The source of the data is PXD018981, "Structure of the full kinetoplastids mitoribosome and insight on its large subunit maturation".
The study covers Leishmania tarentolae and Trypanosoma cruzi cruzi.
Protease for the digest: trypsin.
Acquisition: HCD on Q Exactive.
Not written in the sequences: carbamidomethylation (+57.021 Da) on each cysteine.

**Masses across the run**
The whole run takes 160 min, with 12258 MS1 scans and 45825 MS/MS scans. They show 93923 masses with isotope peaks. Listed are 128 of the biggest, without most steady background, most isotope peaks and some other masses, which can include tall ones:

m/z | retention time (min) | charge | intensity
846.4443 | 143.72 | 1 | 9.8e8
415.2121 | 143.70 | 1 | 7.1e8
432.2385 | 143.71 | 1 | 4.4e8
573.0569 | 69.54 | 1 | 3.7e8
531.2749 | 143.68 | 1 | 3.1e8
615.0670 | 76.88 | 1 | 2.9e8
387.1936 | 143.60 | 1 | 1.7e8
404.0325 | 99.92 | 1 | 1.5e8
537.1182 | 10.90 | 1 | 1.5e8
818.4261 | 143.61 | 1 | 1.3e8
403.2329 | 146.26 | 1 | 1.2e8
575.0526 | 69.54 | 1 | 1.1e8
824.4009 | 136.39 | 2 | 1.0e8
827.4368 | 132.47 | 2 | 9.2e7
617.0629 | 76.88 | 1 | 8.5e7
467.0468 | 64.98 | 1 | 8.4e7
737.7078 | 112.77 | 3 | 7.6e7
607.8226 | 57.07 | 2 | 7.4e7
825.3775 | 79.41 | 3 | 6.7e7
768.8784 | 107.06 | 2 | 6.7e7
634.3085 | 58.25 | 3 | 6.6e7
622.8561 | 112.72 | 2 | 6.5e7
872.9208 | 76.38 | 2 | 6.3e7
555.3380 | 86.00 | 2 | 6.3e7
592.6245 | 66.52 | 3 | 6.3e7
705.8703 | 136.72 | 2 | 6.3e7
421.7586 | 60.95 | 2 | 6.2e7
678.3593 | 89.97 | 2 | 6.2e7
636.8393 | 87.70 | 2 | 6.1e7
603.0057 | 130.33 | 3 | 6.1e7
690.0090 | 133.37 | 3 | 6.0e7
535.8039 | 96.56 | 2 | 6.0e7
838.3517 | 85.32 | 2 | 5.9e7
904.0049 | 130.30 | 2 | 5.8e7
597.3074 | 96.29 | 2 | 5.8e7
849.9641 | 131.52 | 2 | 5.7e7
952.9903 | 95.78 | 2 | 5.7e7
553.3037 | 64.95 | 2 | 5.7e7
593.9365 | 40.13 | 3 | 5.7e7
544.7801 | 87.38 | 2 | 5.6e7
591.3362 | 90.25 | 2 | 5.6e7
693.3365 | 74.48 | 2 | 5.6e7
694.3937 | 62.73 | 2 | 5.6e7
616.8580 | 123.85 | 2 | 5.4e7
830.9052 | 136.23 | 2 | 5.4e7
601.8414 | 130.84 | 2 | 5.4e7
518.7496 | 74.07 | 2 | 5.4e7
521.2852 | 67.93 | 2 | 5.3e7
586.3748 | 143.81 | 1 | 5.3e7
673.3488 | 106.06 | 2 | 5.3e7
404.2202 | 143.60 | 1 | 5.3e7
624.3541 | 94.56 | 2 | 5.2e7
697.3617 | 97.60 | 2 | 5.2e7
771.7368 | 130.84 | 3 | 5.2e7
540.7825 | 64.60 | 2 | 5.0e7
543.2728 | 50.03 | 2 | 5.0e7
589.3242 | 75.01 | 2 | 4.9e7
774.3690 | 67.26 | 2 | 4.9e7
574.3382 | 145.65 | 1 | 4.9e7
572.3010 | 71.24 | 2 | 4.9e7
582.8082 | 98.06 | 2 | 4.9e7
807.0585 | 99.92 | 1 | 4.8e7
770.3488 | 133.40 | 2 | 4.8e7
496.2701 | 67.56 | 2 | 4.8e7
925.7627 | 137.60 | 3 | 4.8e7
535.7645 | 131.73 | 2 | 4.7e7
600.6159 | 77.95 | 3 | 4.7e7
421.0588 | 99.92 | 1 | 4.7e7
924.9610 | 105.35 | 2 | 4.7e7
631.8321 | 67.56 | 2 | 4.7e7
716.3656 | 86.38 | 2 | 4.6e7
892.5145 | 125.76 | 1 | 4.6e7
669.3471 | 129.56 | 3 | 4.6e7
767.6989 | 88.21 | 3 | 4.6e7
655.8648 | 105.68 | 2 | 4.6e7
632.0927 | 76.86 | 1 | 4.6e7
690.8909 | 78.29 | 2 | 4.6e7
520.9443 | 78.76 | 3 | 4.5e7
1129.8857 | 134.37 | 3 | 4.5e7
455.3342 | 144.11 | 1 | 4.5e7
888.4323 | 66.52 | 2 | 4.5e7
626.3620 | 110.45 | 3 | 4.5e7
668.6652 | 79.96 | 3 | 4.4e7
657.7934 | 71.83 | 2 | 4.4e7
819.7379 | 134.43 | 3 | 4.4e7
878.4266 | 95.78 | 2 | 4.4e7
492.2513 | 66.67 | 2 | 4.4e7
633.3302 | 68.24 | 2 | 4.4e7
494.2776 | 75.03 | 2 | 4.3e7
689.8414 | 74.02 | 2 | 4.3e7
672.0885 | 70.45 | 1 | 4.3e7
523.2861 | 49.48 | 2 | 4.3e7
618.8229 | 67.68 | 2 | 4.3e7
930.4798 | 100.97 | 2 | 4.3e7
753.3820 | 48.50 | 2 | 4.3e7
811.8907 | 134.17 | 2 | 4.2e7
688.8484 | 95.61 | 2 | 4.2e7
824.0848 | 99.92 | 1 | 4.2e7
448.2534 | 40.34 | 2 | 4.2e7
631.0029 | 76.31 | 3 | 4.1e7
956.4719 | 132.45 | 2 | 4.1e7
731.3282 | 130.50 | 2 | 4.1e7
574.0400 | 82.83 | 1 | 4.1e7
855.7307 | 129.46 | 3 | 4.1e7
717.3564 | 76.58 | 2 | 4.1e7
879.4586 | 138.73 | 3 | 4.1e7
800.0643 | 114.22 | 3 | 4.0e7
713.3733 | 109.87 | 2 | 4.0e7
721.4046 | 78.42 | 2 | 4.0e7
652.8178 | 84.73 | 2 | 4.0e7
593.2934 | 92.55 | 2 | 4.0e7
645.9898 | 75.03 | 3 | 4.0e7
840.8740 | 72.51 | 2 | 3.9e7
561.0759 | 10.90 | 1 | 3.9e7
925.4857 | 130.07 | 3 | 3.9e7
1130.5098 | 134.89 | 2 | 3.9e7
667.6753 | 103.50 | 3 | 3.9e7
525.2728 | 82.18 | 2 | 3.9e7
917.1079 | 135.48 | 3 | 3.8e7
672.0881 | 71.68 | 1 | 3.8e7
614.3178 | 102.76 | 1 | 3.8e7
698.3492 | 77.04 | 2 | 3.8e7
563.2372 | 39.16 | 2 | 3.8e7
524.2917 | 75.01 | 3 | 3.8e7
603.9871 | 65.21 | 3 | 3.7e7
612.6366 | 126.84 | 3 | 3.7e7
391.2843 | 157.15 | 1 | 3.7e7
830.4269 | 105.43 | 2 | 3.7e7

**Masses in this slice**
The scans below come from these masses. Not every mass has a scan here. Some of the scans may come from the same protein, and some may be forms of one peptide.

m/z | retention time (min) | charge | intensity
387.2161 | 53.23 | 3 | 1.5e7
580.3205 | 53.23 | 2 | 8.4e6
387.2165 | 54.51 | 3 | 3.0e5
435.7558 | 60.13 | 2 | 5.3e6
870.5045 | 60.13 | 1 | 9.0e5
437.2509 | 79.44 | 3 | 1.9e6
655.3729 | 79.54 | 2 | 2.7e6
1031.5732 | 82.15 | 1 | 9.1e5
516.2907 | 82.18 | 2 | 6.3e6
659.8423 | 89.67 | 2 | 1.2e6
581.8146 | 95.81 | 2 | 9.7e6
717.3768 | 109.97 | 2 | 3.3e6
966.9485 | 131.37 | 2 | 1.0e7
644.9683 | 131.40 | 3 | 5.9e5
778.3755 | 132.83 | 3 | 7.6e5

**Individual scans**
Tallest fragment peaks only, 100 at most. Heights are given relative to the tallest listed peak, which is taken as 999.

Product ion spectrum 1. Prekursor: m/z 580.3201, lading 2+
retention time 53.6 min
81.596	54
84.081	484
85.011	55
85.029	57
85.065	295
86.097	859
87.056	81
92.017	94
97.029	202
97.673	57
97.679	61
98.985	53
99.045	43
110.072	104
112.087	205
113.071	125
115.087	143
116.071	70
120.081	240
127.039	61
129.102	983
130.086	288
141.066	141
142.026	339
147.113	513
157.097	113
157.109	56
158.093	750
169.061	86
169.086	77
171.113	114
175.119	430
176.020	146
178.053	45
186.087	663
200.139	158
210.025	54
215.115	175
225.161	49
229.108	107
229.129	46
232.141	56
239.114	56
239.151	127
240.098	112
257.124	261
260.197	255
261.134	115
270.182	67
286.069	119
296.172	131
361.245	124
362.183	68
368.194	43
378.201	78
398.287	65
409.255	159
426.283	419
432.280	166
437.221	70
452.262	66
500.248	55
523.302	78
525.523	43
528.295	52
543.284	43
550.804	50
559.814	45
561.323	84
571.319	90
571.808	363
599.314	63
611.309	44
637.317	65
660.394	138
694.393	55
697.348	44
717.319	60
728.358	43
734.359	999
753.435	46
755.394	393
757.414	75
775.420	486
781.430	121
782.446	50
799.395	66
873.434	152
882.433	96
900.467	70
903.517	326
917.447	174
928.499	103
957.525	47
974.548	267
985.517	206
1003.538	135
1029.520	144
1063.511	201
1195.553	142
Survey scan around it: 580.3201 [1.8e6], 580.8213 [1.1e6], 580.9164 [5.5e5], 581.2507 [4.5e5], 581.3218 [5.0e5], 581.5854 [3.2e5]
Top hit: NAAKDVEATLK 99%
From: Uncharacterized protein (LtaPh_3652000, A0A640L1E4)
Annotated peaks: [(129.102, "y1-H2O"), (86.097, "L/I immonium"), (158.093, "a2"), (186.087, "b2"), (147.113, "y1"), (775.420, "y7"), (84.081, "K-NH3 immonium"), (571.808, "parent-NH3^2"), (903.517, "y8"), (130.086, "y1-NH3"), (974.548, "y9"), (257.124, "b3"), (260.197, "y2"), (432.280, "y4"), (660.394, "y6"), (361.245, "y3"), (240.098, "b3-NH3"), (882.433, "b9-H2O"), (571.319, "parent-H2O^2"), (169.061, "b2-NH3"), (561.323, "y5"), (87.056, "a1"), (523.302, "y10^2"), (757.414, "y7-H2O"), (799.395, "b8"), (452.262, "y8^2"), (599.314, "b6"), (239.114, "b3-H2O"), (500.248, "b5"), (957.525, "y9-NH3"), (229.129, "a3"), (368.194, "b4-NH3"), (728.358, "b7")]
Looks chimeric with: LGVRPGNSFGR/2 at m/z 580.32, with b2 171.113, y1 175.119, y2 232.141, b3 270.182, b4 426.283, y7 734.359, b8 781.430, b9 928.499, b10 985.517

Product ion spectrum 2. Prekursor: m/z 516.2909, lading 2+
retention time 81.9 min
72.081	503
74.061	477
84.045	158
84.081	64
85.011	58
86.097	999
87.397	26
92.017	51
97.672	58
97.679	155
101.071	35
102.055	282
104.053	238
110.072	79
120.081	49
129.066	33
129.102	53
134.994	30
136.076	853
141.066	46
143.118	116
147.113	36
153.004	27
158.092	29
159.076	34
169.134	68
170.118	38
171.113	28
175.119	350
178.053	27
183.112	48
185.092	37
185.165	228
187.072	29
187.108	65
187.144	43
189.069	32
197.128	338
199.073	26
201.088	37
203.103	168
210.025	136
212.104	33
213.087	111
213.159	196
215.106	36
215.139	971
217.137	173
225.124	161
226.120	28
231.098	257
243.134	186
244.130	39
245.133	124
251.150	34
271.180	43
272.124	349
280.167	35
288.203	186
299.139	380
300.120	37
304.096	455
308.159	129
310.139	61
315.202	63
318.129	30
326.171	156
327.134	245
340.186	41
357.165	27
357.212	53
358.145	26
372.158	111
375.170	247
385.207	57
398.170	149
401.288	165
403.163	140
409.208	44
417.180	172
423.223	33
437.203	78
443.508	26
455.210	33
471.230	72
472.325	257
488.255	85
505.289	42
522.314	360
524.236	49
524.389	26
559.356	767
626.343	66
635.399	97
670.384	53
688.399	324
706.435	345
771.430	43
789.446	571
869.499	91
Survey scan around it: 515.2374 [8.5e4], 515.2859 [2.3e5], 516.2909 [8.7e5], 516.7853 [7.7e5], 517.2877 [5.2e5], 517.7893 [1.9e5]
Top hit: ELTESALLR 99%
From: Uncharacterized protein (LtaPh_3652000, A0A640L1E4)
Annotated peaks: [(86.097, "L/I immonium"), (215.139, "a2"), (559.356, "y5"), (789.446, "y7"), (74.061, "T immonium"), (175.119, "y1"), (688.399, "y6"), (102.055, "a1"), (472.325, "y4"), (243.134, "b2"), (288.203, "y2"), (401.288, "y3"), (225.124, "b2-H2O"), (84.045, "E-H2O immonium"), (326.171, "b3-H2O"), (670.384, "y6-H2O"), (771.430, "y7-H2O"), (271.180, "y2-NH3"), (300.120, "internal TES-H2O"), (455.210, "b4-H2O"), (318.129, "internal TES"), (158.092, "y1-NH3")]
Looks chimeric with: YYALPHLR/2 at m/z 516.79, with b2 327.134, b3 398.170, y4 522.314, y5 635.399, y6 706.435, y7 869.499

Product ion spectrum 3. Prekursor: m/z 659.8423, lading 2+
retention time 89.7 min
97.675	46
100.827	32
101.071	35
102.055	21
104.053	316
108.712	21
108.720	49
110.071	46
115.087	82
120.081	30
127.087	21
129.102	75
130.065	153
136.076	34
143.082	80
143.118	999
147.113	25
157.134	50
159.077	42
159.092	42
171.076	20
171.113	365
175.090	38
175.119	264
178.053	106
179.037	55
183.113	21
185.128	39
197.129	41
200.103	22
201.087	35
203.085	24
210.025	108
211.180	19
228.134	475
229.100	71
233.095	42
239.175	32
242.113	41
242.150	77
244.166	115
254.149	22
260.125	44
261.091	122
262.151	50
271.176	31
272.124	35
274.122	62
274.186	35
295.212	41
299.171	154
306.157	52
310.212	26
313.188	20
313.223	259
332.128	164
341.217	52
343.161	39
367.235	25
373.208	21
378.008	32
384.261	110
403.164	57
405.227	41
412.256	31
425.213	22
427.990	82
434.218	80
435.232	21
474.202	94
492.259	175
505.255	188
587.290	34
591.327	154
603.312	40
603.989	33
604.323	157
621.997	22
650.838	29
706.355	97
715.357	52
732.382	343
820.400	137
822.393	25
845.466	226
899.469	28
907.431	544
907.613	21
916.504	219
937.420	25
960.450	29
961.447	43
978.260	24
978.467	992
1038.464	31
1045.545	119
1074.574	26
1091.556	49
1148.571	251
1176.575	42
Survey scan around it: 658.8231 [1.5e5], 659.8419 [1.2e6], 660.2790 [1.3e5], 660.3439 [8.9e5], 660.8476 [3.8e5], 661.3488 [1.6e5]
Top hit: GIGIASNDVSMVR 99%
From: Uncharacterized protein (LtaPh_3652000, A0A640L1E4)
Annotated peaks: [(143.118, "a2"), (978.467, "y9"), (907.431, "y8"), (228.134, "b3"), (171.113, "b2"), (104.053, "M immonium"), (175.119, "y1"), (313.223, "a4"), (1148.571, "y11"), (492.259, "y4"), (591.327, "y5"), (820.400, "y7"), (384.261, "a5"), (706.355, "y6"), (242.150, "internal GIA"), (341.217, "b4"), (157.134, "internal IA-CO"), (1091.556, "y10"), (961.447, "y9-NH3"), (159.077, "internal AS"), (405.227, "y3"), (185.128, "internal IA"), (274.186, "y2"), (412.256, "b5"), (650.838, "parent-H2O^2"), (960.450, "y9-H2O")]
Looks chimeric with: AAMEAIQVAQMR/2 at m/z 659.84, with b2 143.082, b3 274.122, y2 306.157, b4 403.164, y3 434.218, b5 474.202, y4 505.255, b6 587.290, y5 604.323, y6 732.382, y7 845.466, y8 916.504, y9 1045.545

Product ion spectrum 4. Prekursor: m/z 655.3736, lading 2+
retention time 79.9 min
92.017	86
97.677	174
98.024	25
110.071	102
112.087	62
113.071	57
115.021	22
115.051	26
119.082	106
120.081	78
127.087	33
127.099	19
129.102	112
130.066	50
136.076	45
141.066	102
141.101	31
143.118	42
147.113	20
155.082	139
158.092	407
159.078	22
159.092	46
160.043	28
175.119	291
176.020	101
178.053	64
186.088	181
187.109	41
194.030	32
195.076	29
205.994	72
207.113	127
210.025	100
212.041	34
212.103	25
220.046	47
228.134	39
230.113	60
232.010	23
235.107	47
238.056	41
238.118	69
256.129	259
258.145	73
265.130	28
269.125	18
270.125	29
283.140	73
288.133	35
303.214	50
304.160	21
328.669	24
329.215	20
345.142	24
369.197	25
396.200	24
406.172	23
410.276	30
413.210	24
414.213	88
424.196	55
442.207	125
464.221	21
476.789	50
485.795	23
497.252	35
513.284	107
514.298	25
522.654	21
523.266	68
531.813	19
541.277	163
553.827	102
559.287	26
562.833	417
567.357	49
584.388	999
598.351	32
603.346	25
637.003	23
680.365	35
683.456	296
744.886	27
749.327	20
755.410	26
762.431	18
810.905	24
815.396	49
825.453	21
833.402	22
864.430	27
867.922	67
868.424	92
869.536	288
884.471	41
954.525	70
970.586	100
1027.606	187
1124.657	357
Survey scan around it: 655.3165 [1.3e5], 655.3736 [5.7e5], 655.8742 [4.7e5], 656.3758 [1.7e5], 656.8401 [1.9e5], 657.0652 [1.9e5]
Top hit: NAPGTWVPALKR 99%
From: Uncharacterized protein (LtaPh_3652000, A0A640L1E4)
Annotated peaks: [(584.388, "y5"), (562.833, "y10^2"), (158.092, "a2"), (1124.657, "y10"), (683.456, "y6"), (175.119, "y1"), (869.536, "y7"), (256.129, "internal PGT"), (1027.606, "y9"), (186.088, "b2"), (541.277, "internal PGTWV"), (155.082, "internal PG"), (442.207, "internal PGTW"), (141.066, "internal GT-H2O"), (553.827, "y10-H2O^2"), (970.586, "y8"), (283.140, "b3"), (238.118, "internal PGT-H2O"), (112.087, "R-NH3 immonium"), (303.214, "y2"), (476.789, "y8-H2O^2"), (567.357, "y5-NH3"), (159.092, "W immonium"), (288.133, "internal TW"), (127.087, "internal PG-CO"), (598.351, "y11^2"), (410.276, "internal PALK"), (270.125, "internal TW-H2O"), (265.130, "b3-H2O"), (485.795, "y8^2"), (159.078, "internal GT")]

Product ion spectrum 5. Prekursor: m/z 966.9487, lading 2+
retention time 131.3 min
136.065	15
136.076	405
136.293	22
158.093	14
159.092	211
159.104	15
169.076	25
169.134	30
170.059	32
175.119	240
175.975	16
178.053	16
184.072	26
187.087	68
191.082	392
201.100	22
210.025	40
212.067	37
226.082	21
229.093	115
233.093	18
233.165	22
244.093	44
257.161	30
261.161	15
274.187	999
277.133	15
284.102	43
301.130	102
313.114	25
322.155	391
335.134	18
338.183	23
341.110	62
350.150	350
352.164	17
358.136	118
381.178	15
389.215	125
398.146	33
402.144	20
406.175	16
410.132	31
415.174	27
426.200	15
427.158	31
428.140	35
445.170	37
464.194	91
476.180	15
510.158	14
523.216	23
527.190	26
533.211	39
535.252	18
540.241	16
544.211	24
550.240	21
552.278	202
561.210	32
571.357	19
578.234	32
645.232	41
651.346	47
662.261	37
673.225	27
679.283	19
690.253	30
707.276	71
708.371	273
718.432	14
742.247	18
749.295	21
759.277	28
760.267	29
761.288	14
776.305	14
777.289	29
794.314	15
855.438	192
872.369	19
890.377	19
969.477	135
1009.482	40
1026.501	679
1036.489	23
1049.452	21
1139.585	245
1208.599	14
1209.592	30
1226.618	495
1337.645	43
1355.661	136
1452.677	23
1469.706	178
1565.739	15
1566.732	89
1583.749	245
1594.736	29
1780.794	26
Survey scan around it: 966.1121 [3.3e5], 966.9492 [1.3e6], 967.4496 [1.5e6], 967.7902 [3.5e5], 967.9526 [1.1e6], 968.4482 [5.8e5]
Top hit: YWNNESLGNFGVYDVR 98%
From: Uncharacterized protein (LtaPh_3652000, A0A640L1E4)
Annotated peaks: [(274.187, "y2"), (1026.501, "y9"), (1226.618, "y11"), (136.076, "Y immonium"), (322.155, "a2"), (350.150, "b2"), (708.371, "y6"), (1139.585, "y10"), (1583.749, "y14"), (175.119, "y1"), (159.092, "W immonium"), (552.278, "y4"), (855.438, "y7"), (1469.706, "y13"), (1355.661, "y12"), (969.477, "y8"), (389.215, "y3"), (358.136, "internal NNE"), (229.093, "internal NN"), (301.130, "internal WN"), (464.194, "b3"), (1566.732, "y14-NH3"), (707.276, "b5"), (651.346, "y5"), (244.093, "internal NE"), (1337.645, "y12-H2O"), (1009.482, "y9-NH3"), (445.170, "internal NNES"), (578.234, "b4"), (561.210, "b4-NH3"), (1209.592, "y11-NH3"), (690.253, "b5-NH3"), (257.161, "y2-NH3"), (777.289, "b6-NH3"), (415.174, "internal WNN"), (544.211, "internal WNNE"), (1452.677, "y13-NH3"), (201.100, "internal NN-CO"), (550.240, "a4"), (226.082, "internal NE-H2O"), (679.283, "a5"), (890.377, "b7-NH3"), (535.252, "y4-NH3"), (1565.739, "y14-H2O"), (794.314, "b6"), (776.305, "b6-H2O"), (158.093, "y1-NH3"), (1208.599, "y11-H2O")]

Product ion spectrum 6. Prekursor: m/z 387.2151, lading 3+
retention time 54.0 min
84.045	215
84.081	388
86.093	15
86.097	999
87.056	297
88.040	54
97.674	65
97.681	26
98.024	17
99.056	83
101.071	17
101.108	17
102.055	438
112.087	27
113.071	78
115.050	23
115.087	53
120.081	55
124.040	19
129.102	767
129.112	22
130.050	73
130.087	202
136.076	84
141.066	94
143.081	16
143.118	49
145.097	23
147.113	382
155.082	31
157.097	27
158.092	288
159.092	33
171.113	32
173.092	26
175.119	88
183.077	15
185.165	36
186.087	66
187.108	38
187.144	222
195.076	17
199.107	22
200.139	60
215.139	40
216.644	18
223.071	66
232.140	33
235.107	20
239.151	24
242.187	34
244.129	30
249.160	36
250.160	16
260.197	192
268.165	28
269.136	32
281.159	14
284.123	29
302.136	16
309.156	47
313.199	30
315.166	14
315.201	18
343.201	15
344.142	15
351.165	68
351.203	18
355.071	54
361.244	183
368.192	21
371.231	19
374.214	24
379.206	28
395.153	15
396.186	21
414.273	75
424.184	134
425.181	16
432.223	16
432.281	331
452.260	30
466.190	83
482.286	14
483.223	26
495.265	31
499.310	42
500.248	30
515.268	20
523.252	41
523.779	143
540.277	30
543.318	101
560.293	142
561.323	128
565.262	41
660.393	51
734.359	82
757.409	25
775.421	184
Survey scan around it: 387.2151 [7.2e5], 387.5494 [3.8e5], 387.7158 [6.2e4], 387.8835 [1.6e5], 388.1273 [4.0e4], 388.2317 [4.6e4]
Same neutral mass as scan 1, at another charge and at about the same time. The peaks in common include scan 1's y1, y2, y3, y4, y5, y6, y7 and y8^2.
Top hit: NAAKDVEATLK 99%
From: Uncharacterized protein (LtaPh_3652000, A0A640L1E4)
Annotated peaks: [(86.097, "L/I immonium"), (129.102, "y1-H2O"), (102.055, "E immonium"), (84.081, "K-NH3 immonium"), (147.113, "y1"), (432.281, "y4"), (87.056, "a1"), (158.092, "a2"), (187.144, "internal TL-CO"), (84.045, "E-H2O immonium"), (130.087, "y1-NH3"), (260.197, "y2"), (775.421, "y7"), (361.244, "y3"), (561.323, "y5"), (543.318, "y5-H2O"), (414.273, "y4-H2O"), (186.087, "b2"), (200.139, "internal AK"), (88.040, "D immonium"), (115.087, "internal AA-CO"), (660.393, "y6"), (215.139, "internal TL"), (242.187, "y2-H2O"), (155.082, "internal AT-H2O"), (500.248, "b5"), (452.260, "y8^2"), (244.129, "internal KD"), (284.123, "internal EAT-H2O"), (379.206, "y7-H2O^2"), (483.223, "b5-NH3"), (173.092, "internal AT"), (757.409, "y7-H2O"), (145.097, "internal AT-CO"), (368.192, "b4-NH3"), (216.644, "y4^2"), (101.108, "K immonium"), (302.136, "internal EAT"), (143.081, "internal AA"), (315.166, "internal AKD")]

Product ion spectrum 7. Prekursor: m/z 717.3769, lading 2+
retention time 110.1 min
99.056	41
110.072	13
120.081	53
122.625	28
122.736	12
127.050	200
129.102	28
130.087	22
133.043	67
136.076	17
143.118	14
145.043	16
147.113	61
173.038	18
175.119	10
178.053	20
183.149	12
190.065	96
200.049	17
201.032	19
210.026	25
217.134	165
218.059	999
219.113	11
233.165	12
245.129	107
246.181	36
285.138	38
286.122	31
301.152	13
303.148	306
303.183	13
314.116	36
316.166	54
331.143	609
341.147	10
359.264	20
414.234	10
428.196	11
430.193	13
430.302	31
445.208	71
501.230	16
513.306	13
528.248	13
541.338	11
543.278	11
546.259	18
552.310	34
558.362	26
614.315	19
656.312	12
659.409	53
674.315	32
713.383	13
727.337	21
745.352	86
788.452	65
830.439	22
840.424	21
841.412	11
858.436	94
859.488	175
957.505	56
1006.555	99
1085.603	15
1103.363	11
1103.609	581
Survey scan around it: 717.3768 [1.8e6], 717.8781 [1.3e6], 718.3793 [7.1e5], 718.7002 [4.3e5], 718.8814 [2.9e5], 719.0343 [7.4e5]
Top hit: CGIPFAETQALVK 99%
From: Uncharacterized protein (LtaPh_3652000, A0A640L1E4)
Annotated peaks: [(218.059, "b2"), (331.143, "b3"), (1103.609, "y10"), (303.148, "a3"), (859.488, "y8"), (217.134, "internal PF-CO"), (245.129, "internal PF"), (1006.555, "y9"), (190.065, "a2"), (445.208, "internal PFAE"), (133.043, "a1"), (788.452, "y7"), (147.113, "y1"), (316.166, "internal PFA"), (120.081, "F immonium"), (659.409, "y6"), (246.181, "y2"), (552.310, "y10^2"), (674.315, "internal PFAETQ"), (430.302, "y4"), (129.102, "y1-H2O"), (558.362, "y5"), (130.087, "y1-NH3"), (359.264, "y3"), (546.259, "internal PFAET"), (200.049, "b2-H2O"), (1085.603, "y10-H2O"), (301.152, "internal TQA"), (430.193, "internal AETQ"), (428.196, "b4"), (219.113, "internal FA"), (541.338, "y5-NH3"), (414.234, "internal TQAL")]

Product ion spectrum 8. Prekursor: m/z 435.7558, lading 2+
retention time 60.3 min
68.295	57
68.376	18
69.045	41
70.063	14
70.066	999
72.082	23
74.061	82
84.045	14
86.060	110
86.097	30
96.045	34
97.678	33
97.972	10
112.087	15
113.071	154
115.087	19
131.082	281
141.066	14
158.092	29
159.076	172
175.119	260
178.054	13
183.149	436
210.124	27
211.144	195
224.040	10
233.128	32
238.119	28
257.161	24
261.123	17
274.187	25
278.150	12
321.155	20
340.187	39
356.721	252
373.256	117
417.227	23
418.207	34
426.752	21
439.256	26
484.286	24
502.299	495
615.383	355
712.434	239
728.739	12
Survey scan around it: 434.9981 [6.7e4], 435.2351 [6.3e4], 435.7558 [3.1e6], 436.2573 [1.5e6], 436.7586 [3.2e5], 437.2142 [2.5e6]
Top hit: GTPLEVVR 99%
From: Uncharacterized protein (LtaPh_3652000, A0A640L1E4)
Annotated peaks: [(70.066, "P immonium"), (502.299, "y4"), (183.149, "internal PL-CO"), (615.383, "y5"), (131.082, "a2"), (175.119, "y1"), (356.721, "y6^2"), (712.434, "y6"), (211.144, "internal PL"), (159.076, "b2"), (373.256, "y3"), (74.061, "T immonium"), (340.187, "internal PLE"), (86.097, "L/I immonium"), (158.092, "y1-NH3"), (238.119, "b3-H2O"), (439.256, "internal PLEV"), (274.187, "y2"), (257.161, "y2-NH3"), (484.286, "y4-H2O"), (72.082, "V immonium"), (426.752, "parent-H2O^2"), (112.087, "R-NH3 immonium"), (84.045, "E-H2O immonium"), (141.066, "b2-H2O")]

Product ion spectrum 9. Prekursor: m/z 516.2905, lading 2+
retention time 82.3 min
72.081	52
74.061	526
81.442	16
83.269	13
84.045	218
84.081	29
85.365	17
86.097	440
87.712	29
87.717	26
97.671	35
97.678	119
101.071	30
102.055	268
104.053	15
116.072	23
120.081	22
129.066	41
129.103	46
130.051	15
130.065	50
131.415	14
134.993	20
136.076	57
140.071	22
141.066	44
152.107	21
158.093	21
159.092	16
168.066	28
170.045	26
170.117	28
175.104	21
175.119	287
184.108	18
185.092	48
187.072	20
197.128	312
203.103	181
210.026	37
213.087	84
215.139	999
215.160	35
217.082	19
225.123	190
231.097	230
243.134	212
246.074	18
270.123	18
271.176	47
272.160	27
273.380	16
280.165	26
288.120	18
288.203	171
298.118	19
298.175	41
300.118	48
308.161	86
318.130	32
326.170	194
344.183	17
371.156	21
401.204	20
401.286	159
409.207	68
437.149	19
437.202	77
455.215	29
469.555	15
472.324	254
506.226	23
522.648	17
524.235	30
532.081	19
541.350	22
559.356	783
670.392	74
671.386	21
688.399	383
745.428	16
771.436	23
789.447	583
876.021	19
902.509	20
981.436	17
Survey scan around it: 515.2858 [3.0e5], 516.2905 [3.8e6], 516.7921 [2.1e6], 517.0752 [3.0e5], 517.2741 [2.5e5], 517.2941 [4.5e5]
The same precursor as scan 2 and at about the same time. Shared peaks include scan 2's b2, y1, y2, y3, y4, y5, y6 and y7.
Top hit: ELTESALLR 99%
From: Uncharacterized protein (LtaPh_3652000, A0A640L1E4)
Annotated peaks: [(215.139, "a2"), (559.356, "y5"), (789.447, "y7"), (74.061, "T immonium"), (86.097, "L/I immonium"), (688.399, "y6"), (175.119, "y1"), (102.055, "a1"), (472.324, "y4"), (231.097, "internal TE"), (84.045, "E-H2O immonium"), (243.134, "b2"), (326.170, "b3-H2O"), (225.123, "b2-H2O"), (203.103, "internal TE-CO"), (288.203, "y2"), (401.286, "y3"), (213.087, "internal TE-H2O"), (670.392, "y6-H2O"), (300.118, "internal TES-H2O"), (271.176, "y2-NH3"), (318.130, "internal TES"), (455.215, "b4-H2O"), (272.160, "internal SAL"), (771.436, "y7-H2O"), (541.350, "y5-H2O"), (158.093, "y1-NH3"), (401.204, "internal ESAL"), (217.082, "internal ES"), (288.120, "internal ESA"), (344.183, "b3")]

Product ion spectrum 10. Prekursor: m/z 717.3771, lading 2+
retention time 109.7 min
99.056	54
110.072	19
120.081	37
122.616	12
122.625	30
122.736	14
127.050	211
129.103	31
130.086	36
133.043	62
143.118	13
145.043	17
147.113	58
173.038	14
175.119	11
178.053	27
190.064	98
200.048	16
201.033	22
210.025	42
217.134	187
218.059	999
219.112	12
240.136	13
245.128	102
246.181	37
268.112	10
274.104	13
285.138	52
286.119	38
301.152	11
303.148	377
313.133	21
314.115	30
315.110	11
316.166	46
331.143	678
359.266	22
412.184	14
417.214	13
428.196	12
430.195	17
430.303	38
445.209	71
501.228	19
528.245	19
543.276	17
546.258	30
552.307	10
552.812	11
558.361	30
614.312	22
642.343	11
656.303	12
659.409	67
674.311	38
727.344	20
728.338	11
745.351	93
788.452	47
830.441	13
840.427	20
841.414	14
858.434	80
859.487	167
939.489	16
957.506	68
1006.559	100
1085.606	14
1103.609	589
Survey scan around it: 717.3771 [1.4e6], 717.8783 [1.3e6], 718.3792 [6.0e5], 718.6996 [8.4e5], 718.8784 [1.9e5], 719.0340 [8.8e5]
The same precursor as scan 7 and at about the same time. The peaks in common include that scan's y4, y5, y6, y7, y8, y9, y10 and y10^2.
Top hit: CGIPFAETQALVK 99%
From: Uncharacterized protein (LtaPh_3652000, A0A640L1E4)
Annotated peaks: [(218.059, "b2"), (331.143, "b3"), (1103.609, "y10"), (303.148, "a3"), (217.134, "internal PF-CO"), (859.487, "y8"), (245.128, "internal PF"), (1006.559, "y9"), (190.064, "a2"), (445.209, "internal PFAE"), (659.409, "y6"), (133.043, "a1"), (147.113, "y1"), (788.452, "y7"), (316.166, "internal PFA"), (430.303, "y4"), (674.311, "internal PFAETQ"), (120.081, "F immonium"), (246.181, "y2"), (130.086, "y1-NH3"), (129.103, "y1-H2O"), (546.258, "internal PFAET"), (558.361, "y5"), (359.266, "y3"), (313.133, "b3-H2O"), (430.195, "internal AETQ"), (200.048, "b2-H2O"), (1085.606, "y10-H2O"), (428.196, "b4"), (219.112, "internal FA"), (552.812, "y10^2 isotope"), (301.152, "internal TQA"), (552.307, "y10^2")]

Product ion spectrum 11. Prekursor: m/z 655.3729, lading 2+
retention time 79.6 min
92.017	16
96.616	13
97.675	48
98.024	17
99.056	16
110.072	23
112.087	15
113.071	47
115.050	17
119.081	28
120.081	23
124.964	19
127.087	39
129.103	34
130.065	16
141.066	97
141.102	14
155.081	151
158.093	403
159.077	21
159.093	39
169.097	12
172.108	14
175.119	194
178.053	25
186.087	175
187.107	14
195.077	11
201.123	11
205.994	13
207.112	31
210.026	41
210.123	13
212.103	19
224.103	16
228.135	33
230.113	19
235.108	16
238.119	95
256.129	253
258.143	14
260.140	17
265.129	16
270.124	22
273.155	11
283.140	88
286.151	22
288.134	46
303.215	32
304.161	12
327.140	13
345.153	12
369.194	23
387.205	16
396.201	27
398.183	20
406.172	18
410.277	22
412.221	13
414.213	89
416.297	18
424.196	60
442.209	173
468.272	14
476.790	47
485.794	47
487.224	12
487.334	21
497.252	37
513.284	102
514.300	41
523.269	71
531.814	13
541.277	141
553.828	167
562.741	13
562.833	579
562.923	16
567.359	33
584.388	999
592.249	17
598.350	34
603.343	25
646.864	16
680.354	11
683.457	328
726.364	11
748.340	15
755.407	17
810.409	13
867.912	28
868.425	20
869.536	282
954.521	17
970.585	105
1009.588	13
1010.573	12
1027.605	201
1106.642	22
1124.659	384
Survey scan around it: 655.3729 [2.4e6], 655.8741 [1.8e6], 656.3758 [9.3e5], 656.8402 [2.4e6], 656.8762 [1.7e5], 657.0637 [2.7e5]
Same precursor as scan 4 and at about the same time. The peaks in common include that scan's y6, y7, y8, y8^2, y9, y10, y10^2 and y11^2.
Top hit: NAPGTWVPALKR 99%
From: Uncharacterized protein (LtaPh_3652000, A0A640L1E4)
Annotated peaks: [(584.388, "y5"), (562.833, "y10^2"), (158.093, "a2"), (1124.659, "y10"), (683.457, "y6"), (869.536, "y7"), (256.129, "internal PGT"), (1027.605, "y9"), (175.119, "y1"), (186.087, "b2"), (442.209, "internal PGTW"), (553.828, "y10-H2O^2"), (155.081, "internal PG"), (541.277, "internal PGTWV"), (970.585, "y8"), (141.066, "internal GT-H2O"), (238.119, "internal PGT-H2O"), (283.140, "b3"), (485.794, "y8^2"), (476.790, "y8-H2O^2"), (288.134, "internal TW"), (127.087, "internal PG-CO"), (159.093, "W immonium"), (598.350, "y11^2"), (567.359, "y5-NH3"), (303.215, "y2"), (369.194, "internal TWV-H2O"), (410.277, "internal PALK"), (270.124, "internal TW-H2O"), (1106.642, "y10-H2O"), (487.334, "y4"), (159.077, "internal GT"), (416.297, "y3"), (260.140, "internal TW-CO"), (265.129, "b3-H2O"), (646.864, "parent-NH3^2"), (387.205, "internal TWV"), (112.087, "R-NH3 immonium"), (141.102, "internal AP-CO"), (1009.588, "y9-H2O"), (169.097, "internal AP"), (1010.573, "y9-NH3"), (726.364, "b7")]

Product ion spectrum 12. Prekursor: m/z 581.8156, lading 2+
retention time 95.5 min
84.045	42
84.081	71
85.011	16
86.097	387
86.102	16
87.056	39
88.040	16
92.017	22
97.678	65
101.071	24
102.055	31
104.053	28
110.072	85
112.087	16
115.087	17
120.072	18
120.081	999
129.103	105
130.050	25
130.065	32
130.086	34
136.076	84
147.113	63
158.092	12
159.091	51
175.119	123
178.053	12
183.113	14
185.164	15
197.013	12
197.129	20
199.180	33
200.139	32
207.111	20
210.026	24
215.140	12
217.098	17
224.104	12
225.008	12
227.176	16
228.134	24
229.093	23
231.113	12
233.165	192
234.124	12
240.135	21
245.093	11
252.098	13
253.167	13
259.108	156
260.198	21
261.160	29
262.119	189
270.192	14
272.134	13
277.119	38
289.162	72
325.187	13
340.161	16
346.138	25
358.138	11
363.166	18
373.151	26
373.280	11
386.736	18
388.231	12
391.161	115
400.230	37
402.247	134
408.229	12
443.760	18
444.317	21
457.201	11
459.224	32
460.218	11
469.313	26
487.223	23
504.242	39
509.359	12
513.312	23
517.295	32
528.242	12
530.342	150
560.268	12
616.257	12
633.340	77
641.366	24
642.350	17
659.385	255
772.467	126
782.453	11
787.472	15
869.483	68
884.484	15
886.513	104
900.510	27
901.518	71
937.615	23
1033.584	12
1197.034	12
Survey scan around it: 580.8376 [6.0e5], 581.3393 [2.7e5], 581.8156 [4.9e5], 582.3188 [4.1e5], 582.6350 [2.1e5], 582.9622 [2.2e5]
Top hit: (ac)-SFNLEKLNR 99%
From: Uncharacterized protein (LtaPh_3652000, A0A640L1E4)
Annotated peaks: [(120.081, "F immonium"), (86.097, "L/I immonium"), (659.385, "y5"), (262.119, "internal FN"), (259.108, "b2-H2O"), (530.342, "y4"), (402.247, "y3"), (772.467, "y6"), (175.119, "y1"), (391.161, "b3"), (886.513, "y7"), (289.162, "y2"), (84.081, "K-NH3 immonium"), (869.483, "y7-NH3"), (84.045, "E-H2O immonium"), (87.056, "N immonium"), (504.242, "b4"), (277.119, "b2"), (517.295, "y8^2"), (200.139, "internal NL-CO"), (102.055, "a1"), (373.151, "b3-H2O"), (130.050, "b1"), (228.134, "internal NL"), (487.223, "b4-NH3"), (513.312, "y4-NH3"), (386.736, "y6^2"), (443.760, "y7^2"), (363.166, "a3"), (112.087, "R-NH3 immonium"), (272.134, "y2-NH3"), (234.124, "internal FN-CO"), (1033.584, "y8"), (616.257, "b5-NH3"), (158.092, "y1-NH3")]

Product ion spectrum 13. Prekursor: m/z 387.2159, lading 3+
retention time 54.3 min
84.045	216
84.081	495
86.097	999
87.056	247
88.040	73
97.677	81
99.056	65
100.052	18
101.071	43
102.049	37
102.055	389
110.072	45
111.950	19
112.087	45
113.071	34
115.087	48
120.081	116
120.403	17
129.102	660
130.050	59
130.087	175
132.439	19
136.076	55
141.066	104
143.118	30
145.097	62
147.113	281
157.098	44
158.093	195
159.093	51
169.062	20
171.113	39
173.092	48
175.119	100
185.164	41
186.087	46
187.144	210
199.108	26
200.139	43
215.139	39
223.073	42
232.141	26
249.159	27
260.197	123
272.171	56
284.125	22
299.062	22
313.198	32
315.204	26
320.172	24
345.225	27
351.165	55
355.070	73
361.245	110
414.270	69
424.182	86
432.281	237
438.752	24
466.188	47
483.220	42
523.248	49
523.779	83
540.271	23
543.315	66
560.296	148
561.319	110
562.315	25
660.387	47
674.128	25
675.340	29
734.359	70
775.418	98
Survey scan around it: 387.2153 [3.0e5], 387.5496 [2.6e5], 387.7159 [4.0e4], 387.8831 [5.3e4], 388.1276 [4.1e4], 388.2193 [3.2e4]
Same neutral mass as scan 1, at another charge. The peaks in common include scan 1's b2, y1, y2, y3, y4, y5, y6 and y7.
Top hit: NAAKDVEATLK 99%
From: Uncharacterized protein (LtaPh_3652000, A0A640L1E4)
Annotated peaks: [(86.097, "L/I immonium"), (129.102, "y1-H2O"), (84.081, "K-NH3 immonium"), (102.055, "E immonium"), (147.113, "y1"), (87.056, "a1"), (432.281, "y4"), (84.045, "E-H2O immonium"), (158.093, "a2"), (130.087, "y1-NH3"), (260.197, "y2"), (561.319, "y5"), (361.245, "y3"), (775.418, "y7"), (88.040, "D immonium"), (414.270, "y4-H2O"), (543.315, "y5-H2O"), (660.387, "y6"), (186.087, "b2"), (483.220, "b5-NH3"), (169.062, "b2-NH3")]

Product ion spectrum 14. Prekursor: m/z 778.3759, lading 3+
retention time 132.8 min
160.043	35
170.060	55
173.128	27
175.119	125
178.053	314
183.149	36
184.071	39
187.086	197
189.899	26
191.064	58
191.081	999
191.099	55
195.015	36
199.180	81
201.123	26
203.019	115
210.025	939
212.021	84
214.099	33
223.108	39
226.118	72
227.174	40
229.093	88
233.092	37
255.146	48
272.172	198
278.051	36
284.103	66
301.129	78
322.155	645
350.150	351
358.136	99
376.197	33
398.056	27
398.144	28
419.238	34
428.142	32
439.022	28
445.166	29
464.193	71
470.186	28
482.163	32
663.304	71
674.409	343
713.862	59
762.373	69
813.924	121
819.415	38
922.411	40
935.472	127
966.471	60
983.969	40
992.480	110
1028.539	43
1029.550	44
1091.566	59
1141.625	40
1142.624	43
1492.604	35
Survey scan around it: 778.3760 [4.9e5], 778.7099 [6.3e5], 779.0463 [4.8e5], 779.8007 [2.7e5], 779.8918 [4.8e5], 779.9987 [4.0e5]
Relative to scan 5, the neutral mass is about 400.22 Da heavier. Shared peaks include that scan's b2, b3 and y1. Shifted by that mass: that scan's y2 to 674.409 (y5 here).
Top hit: YWNNESLGNFGVYDVRFPR 90%
From: Uncharacterized protein (LtaPh_3652000, A0A640L1E4)
Annotated peaks: [(322.155, "a2"), (350.150, "b2"), (674.409, "y5"), (272.172, "y2"), (935.472, "y16^2"), (175.119, "y1"), (813.924, "y14^2"), (992.480, "y17^2"), (358.136, "internal NNE"), (464.193, "b3"), (713.862, "y12^2"), (1091.566, "y9-NH3"), (255.146, "y2-NH3"), (983.969, "y17-NH3^2"), (419.238, "y3"), (445.166, "internal NNES")]

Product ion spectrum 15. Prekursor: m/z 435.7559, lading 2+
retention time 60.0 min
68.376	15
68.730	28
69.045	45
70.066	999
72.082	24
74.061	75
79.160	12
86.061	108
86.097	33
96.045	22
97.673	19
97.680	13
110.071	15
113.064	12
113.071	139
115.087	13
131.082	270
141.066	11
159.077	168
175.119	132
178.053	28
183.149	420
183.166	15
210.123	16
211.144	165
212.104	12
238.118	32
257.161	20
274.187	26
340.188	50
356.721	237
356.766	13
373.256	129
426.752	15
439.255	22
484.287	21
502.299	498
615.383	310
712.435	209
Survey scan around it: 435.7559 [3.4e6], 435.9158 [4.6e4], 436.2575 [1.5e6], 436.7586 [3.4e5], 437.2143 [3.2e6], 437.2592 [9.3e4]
Same precursor as scan 8 and at about the same time. Recurring here: that scan's b2, y1, y2, y3, y4, y5, y6 and y6^2.
Top hit: GTPLEVVR 99%
From: Uncharacterized protein (LtaPh_3652000, A0A640L1E4)
Annotated peaks: [(70.066, "P immonium"), (502.299, "y4"), (183.149, "internal PL-CO"), (615.383, "y5"), (131.082, "a2"), (356.721, "y6^2"), (712.435, "y6"), (159.077, "b2"), (211.144, "internal PL"), (175.119, "y1"), (373.256, "y3"), (74.061, "T immonium"), (340.188, "internal PLE"), (86.097, "L/I immonium"), (238.118, "b3-H2O"), (274.187, "y2"), (72.082, "V immonium"), (439.255, "internal PLEV"), (484.287, "y4-H2O"), (257.161, "y2-NH3"), (426.752, "parent-H2O^2"), (141.066, "b2-H2O")]

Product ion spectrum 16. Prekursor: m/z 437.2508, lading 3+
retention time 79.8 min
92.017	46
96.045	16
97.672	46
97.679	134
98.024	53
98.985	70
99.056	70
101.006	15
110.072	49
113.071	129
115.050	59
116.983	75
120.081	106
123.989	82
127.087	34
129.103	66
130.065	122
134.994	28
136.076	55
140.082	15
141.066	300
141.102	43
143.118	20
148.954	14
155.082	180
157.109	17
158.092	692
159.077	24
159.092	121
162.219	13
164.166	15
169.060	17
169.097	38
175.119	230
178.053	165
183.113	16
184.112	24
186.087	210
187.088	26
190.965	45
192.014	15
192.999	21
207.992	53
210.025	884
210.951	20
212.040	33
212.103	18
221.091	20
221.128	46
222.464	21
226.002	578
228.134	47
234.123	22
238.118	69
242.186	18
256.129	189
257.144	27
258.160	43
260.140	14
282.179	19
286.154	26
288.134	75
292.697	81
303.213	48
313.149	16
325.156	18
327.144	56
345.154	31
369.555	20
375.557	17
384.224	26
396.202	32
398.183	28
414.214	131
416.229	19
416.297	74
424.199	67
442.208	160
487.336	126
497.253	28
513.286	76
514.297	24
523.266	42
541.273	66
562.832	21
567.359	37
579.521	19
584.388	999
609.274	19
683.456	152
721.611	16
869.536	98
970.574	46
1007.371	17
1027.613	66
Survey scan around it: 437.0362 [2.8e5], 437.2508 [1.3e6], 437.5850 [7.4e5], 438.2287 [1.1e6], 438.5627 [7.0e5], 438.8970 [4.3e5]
Same neutral mass as scan 11, in a different charge state and at about the same time. Recurring here: that scan's y3, y4, y5, y6, y7, y8, y9 and y10^2.
Top hit: NAPGTWVPALKR 99%
From: Uncharacterized protein (LtaPh_3652000, A0A640L1E4)
Annotated peaks: [(584.388, "y5"), (158.092, "a2"), (175.119, "y1"), (186.087, "b2"), (256.129, "internal PGT"), (442.208, "internal PGTW"), (683.456, "y6"), (487.336, "y4"), (159.092, "W immonium"), (869.536, "y7"), (292.697, "y5^2"), (416.297, "y3"), (238.118, "internal PGT-H2O"), (541.273, "internal PGTWV"), (1027.613, "y9"), (327.144, "internal GTW-H2O"), (303.213, "y2"), (970.574, "y8"), (567.359, "y5-NH3"), (345.154, "internal GTW"), (562.832, "y10^2"), (609.274, "b6-H2O"), (282.179, "internal PAL"), (169.060, "b2-NH3"), (375.557, "y10^3"), (157.109, "y1-H2O")]

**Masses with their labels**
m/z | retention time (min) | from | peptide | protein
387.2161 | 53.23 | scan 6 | NAAKDVEATLK | Uncharacterized protein (A0A640L1E4)
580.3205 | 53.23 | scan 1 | NAAKDVEATLK | Uncharacterized protein (A0A640L1E4)
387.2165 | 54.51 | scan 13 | NAAKDVEATLK | Uncharacterized protein (A0A640L1E4)
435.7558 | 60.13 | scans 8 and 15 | GTPLEVVR | Uncharacterized protein (A0A640L1E4)
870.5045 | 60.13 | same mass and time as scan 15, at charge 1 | GTPLEVVR | Uncharacterized protein (A0A640L1E4)
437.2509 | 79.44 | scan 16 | NAPGTWVPALKR | Uncharacterized protein (A0A640L1E4)
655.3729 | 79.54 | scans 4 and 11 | NAPGTWVPALKR | Uncharacterized protein (A0A640L1E4)
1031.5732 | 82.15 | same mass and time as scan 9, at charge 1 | ELTESALLR | Uncharacterized protein (A0A640L1E4)
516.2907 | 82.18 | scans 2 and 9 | ELTESALLR | Uncharacterized protein (A0A640L1E4)
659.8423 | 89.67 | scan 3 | GIGIASNDVSMVR | Uncharacterized protein (A0A640L1E4)
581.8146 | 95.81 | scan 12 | (ac)-SFNLEKLNR | Uncharacterized protein (A0A640L1E4)
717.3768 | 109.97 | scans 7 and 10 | CGIPFAETQALVK | Uncharacterized protein (A0A640L1E4)
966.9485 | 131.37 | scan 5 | YWNNESLGNFGVYDVR | Uncharacterized protein (A0A640L1E4)
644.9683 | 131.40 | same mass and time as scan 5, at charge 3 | YWNNESLGNFGVYDVR | Uncharacterized protein (A0A640L1E4)
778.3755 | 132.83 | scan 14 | YWNNESLGNFGVYDVRFPR | Uncharacterized protein (A0A640L1E4)

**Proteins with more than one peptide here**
- Scans 1, 2, 3, 4, 5, 6, 7, 8, 9, 10, 11, 12, 13, 14, 15 and 16: 9 peptides of Uncharacterized protein (LtaPh_3652000, A0A640L1E4). These scans cover residues 2-10, 47-55, 82-94, 150-161 and 220-270 of its 392 residues.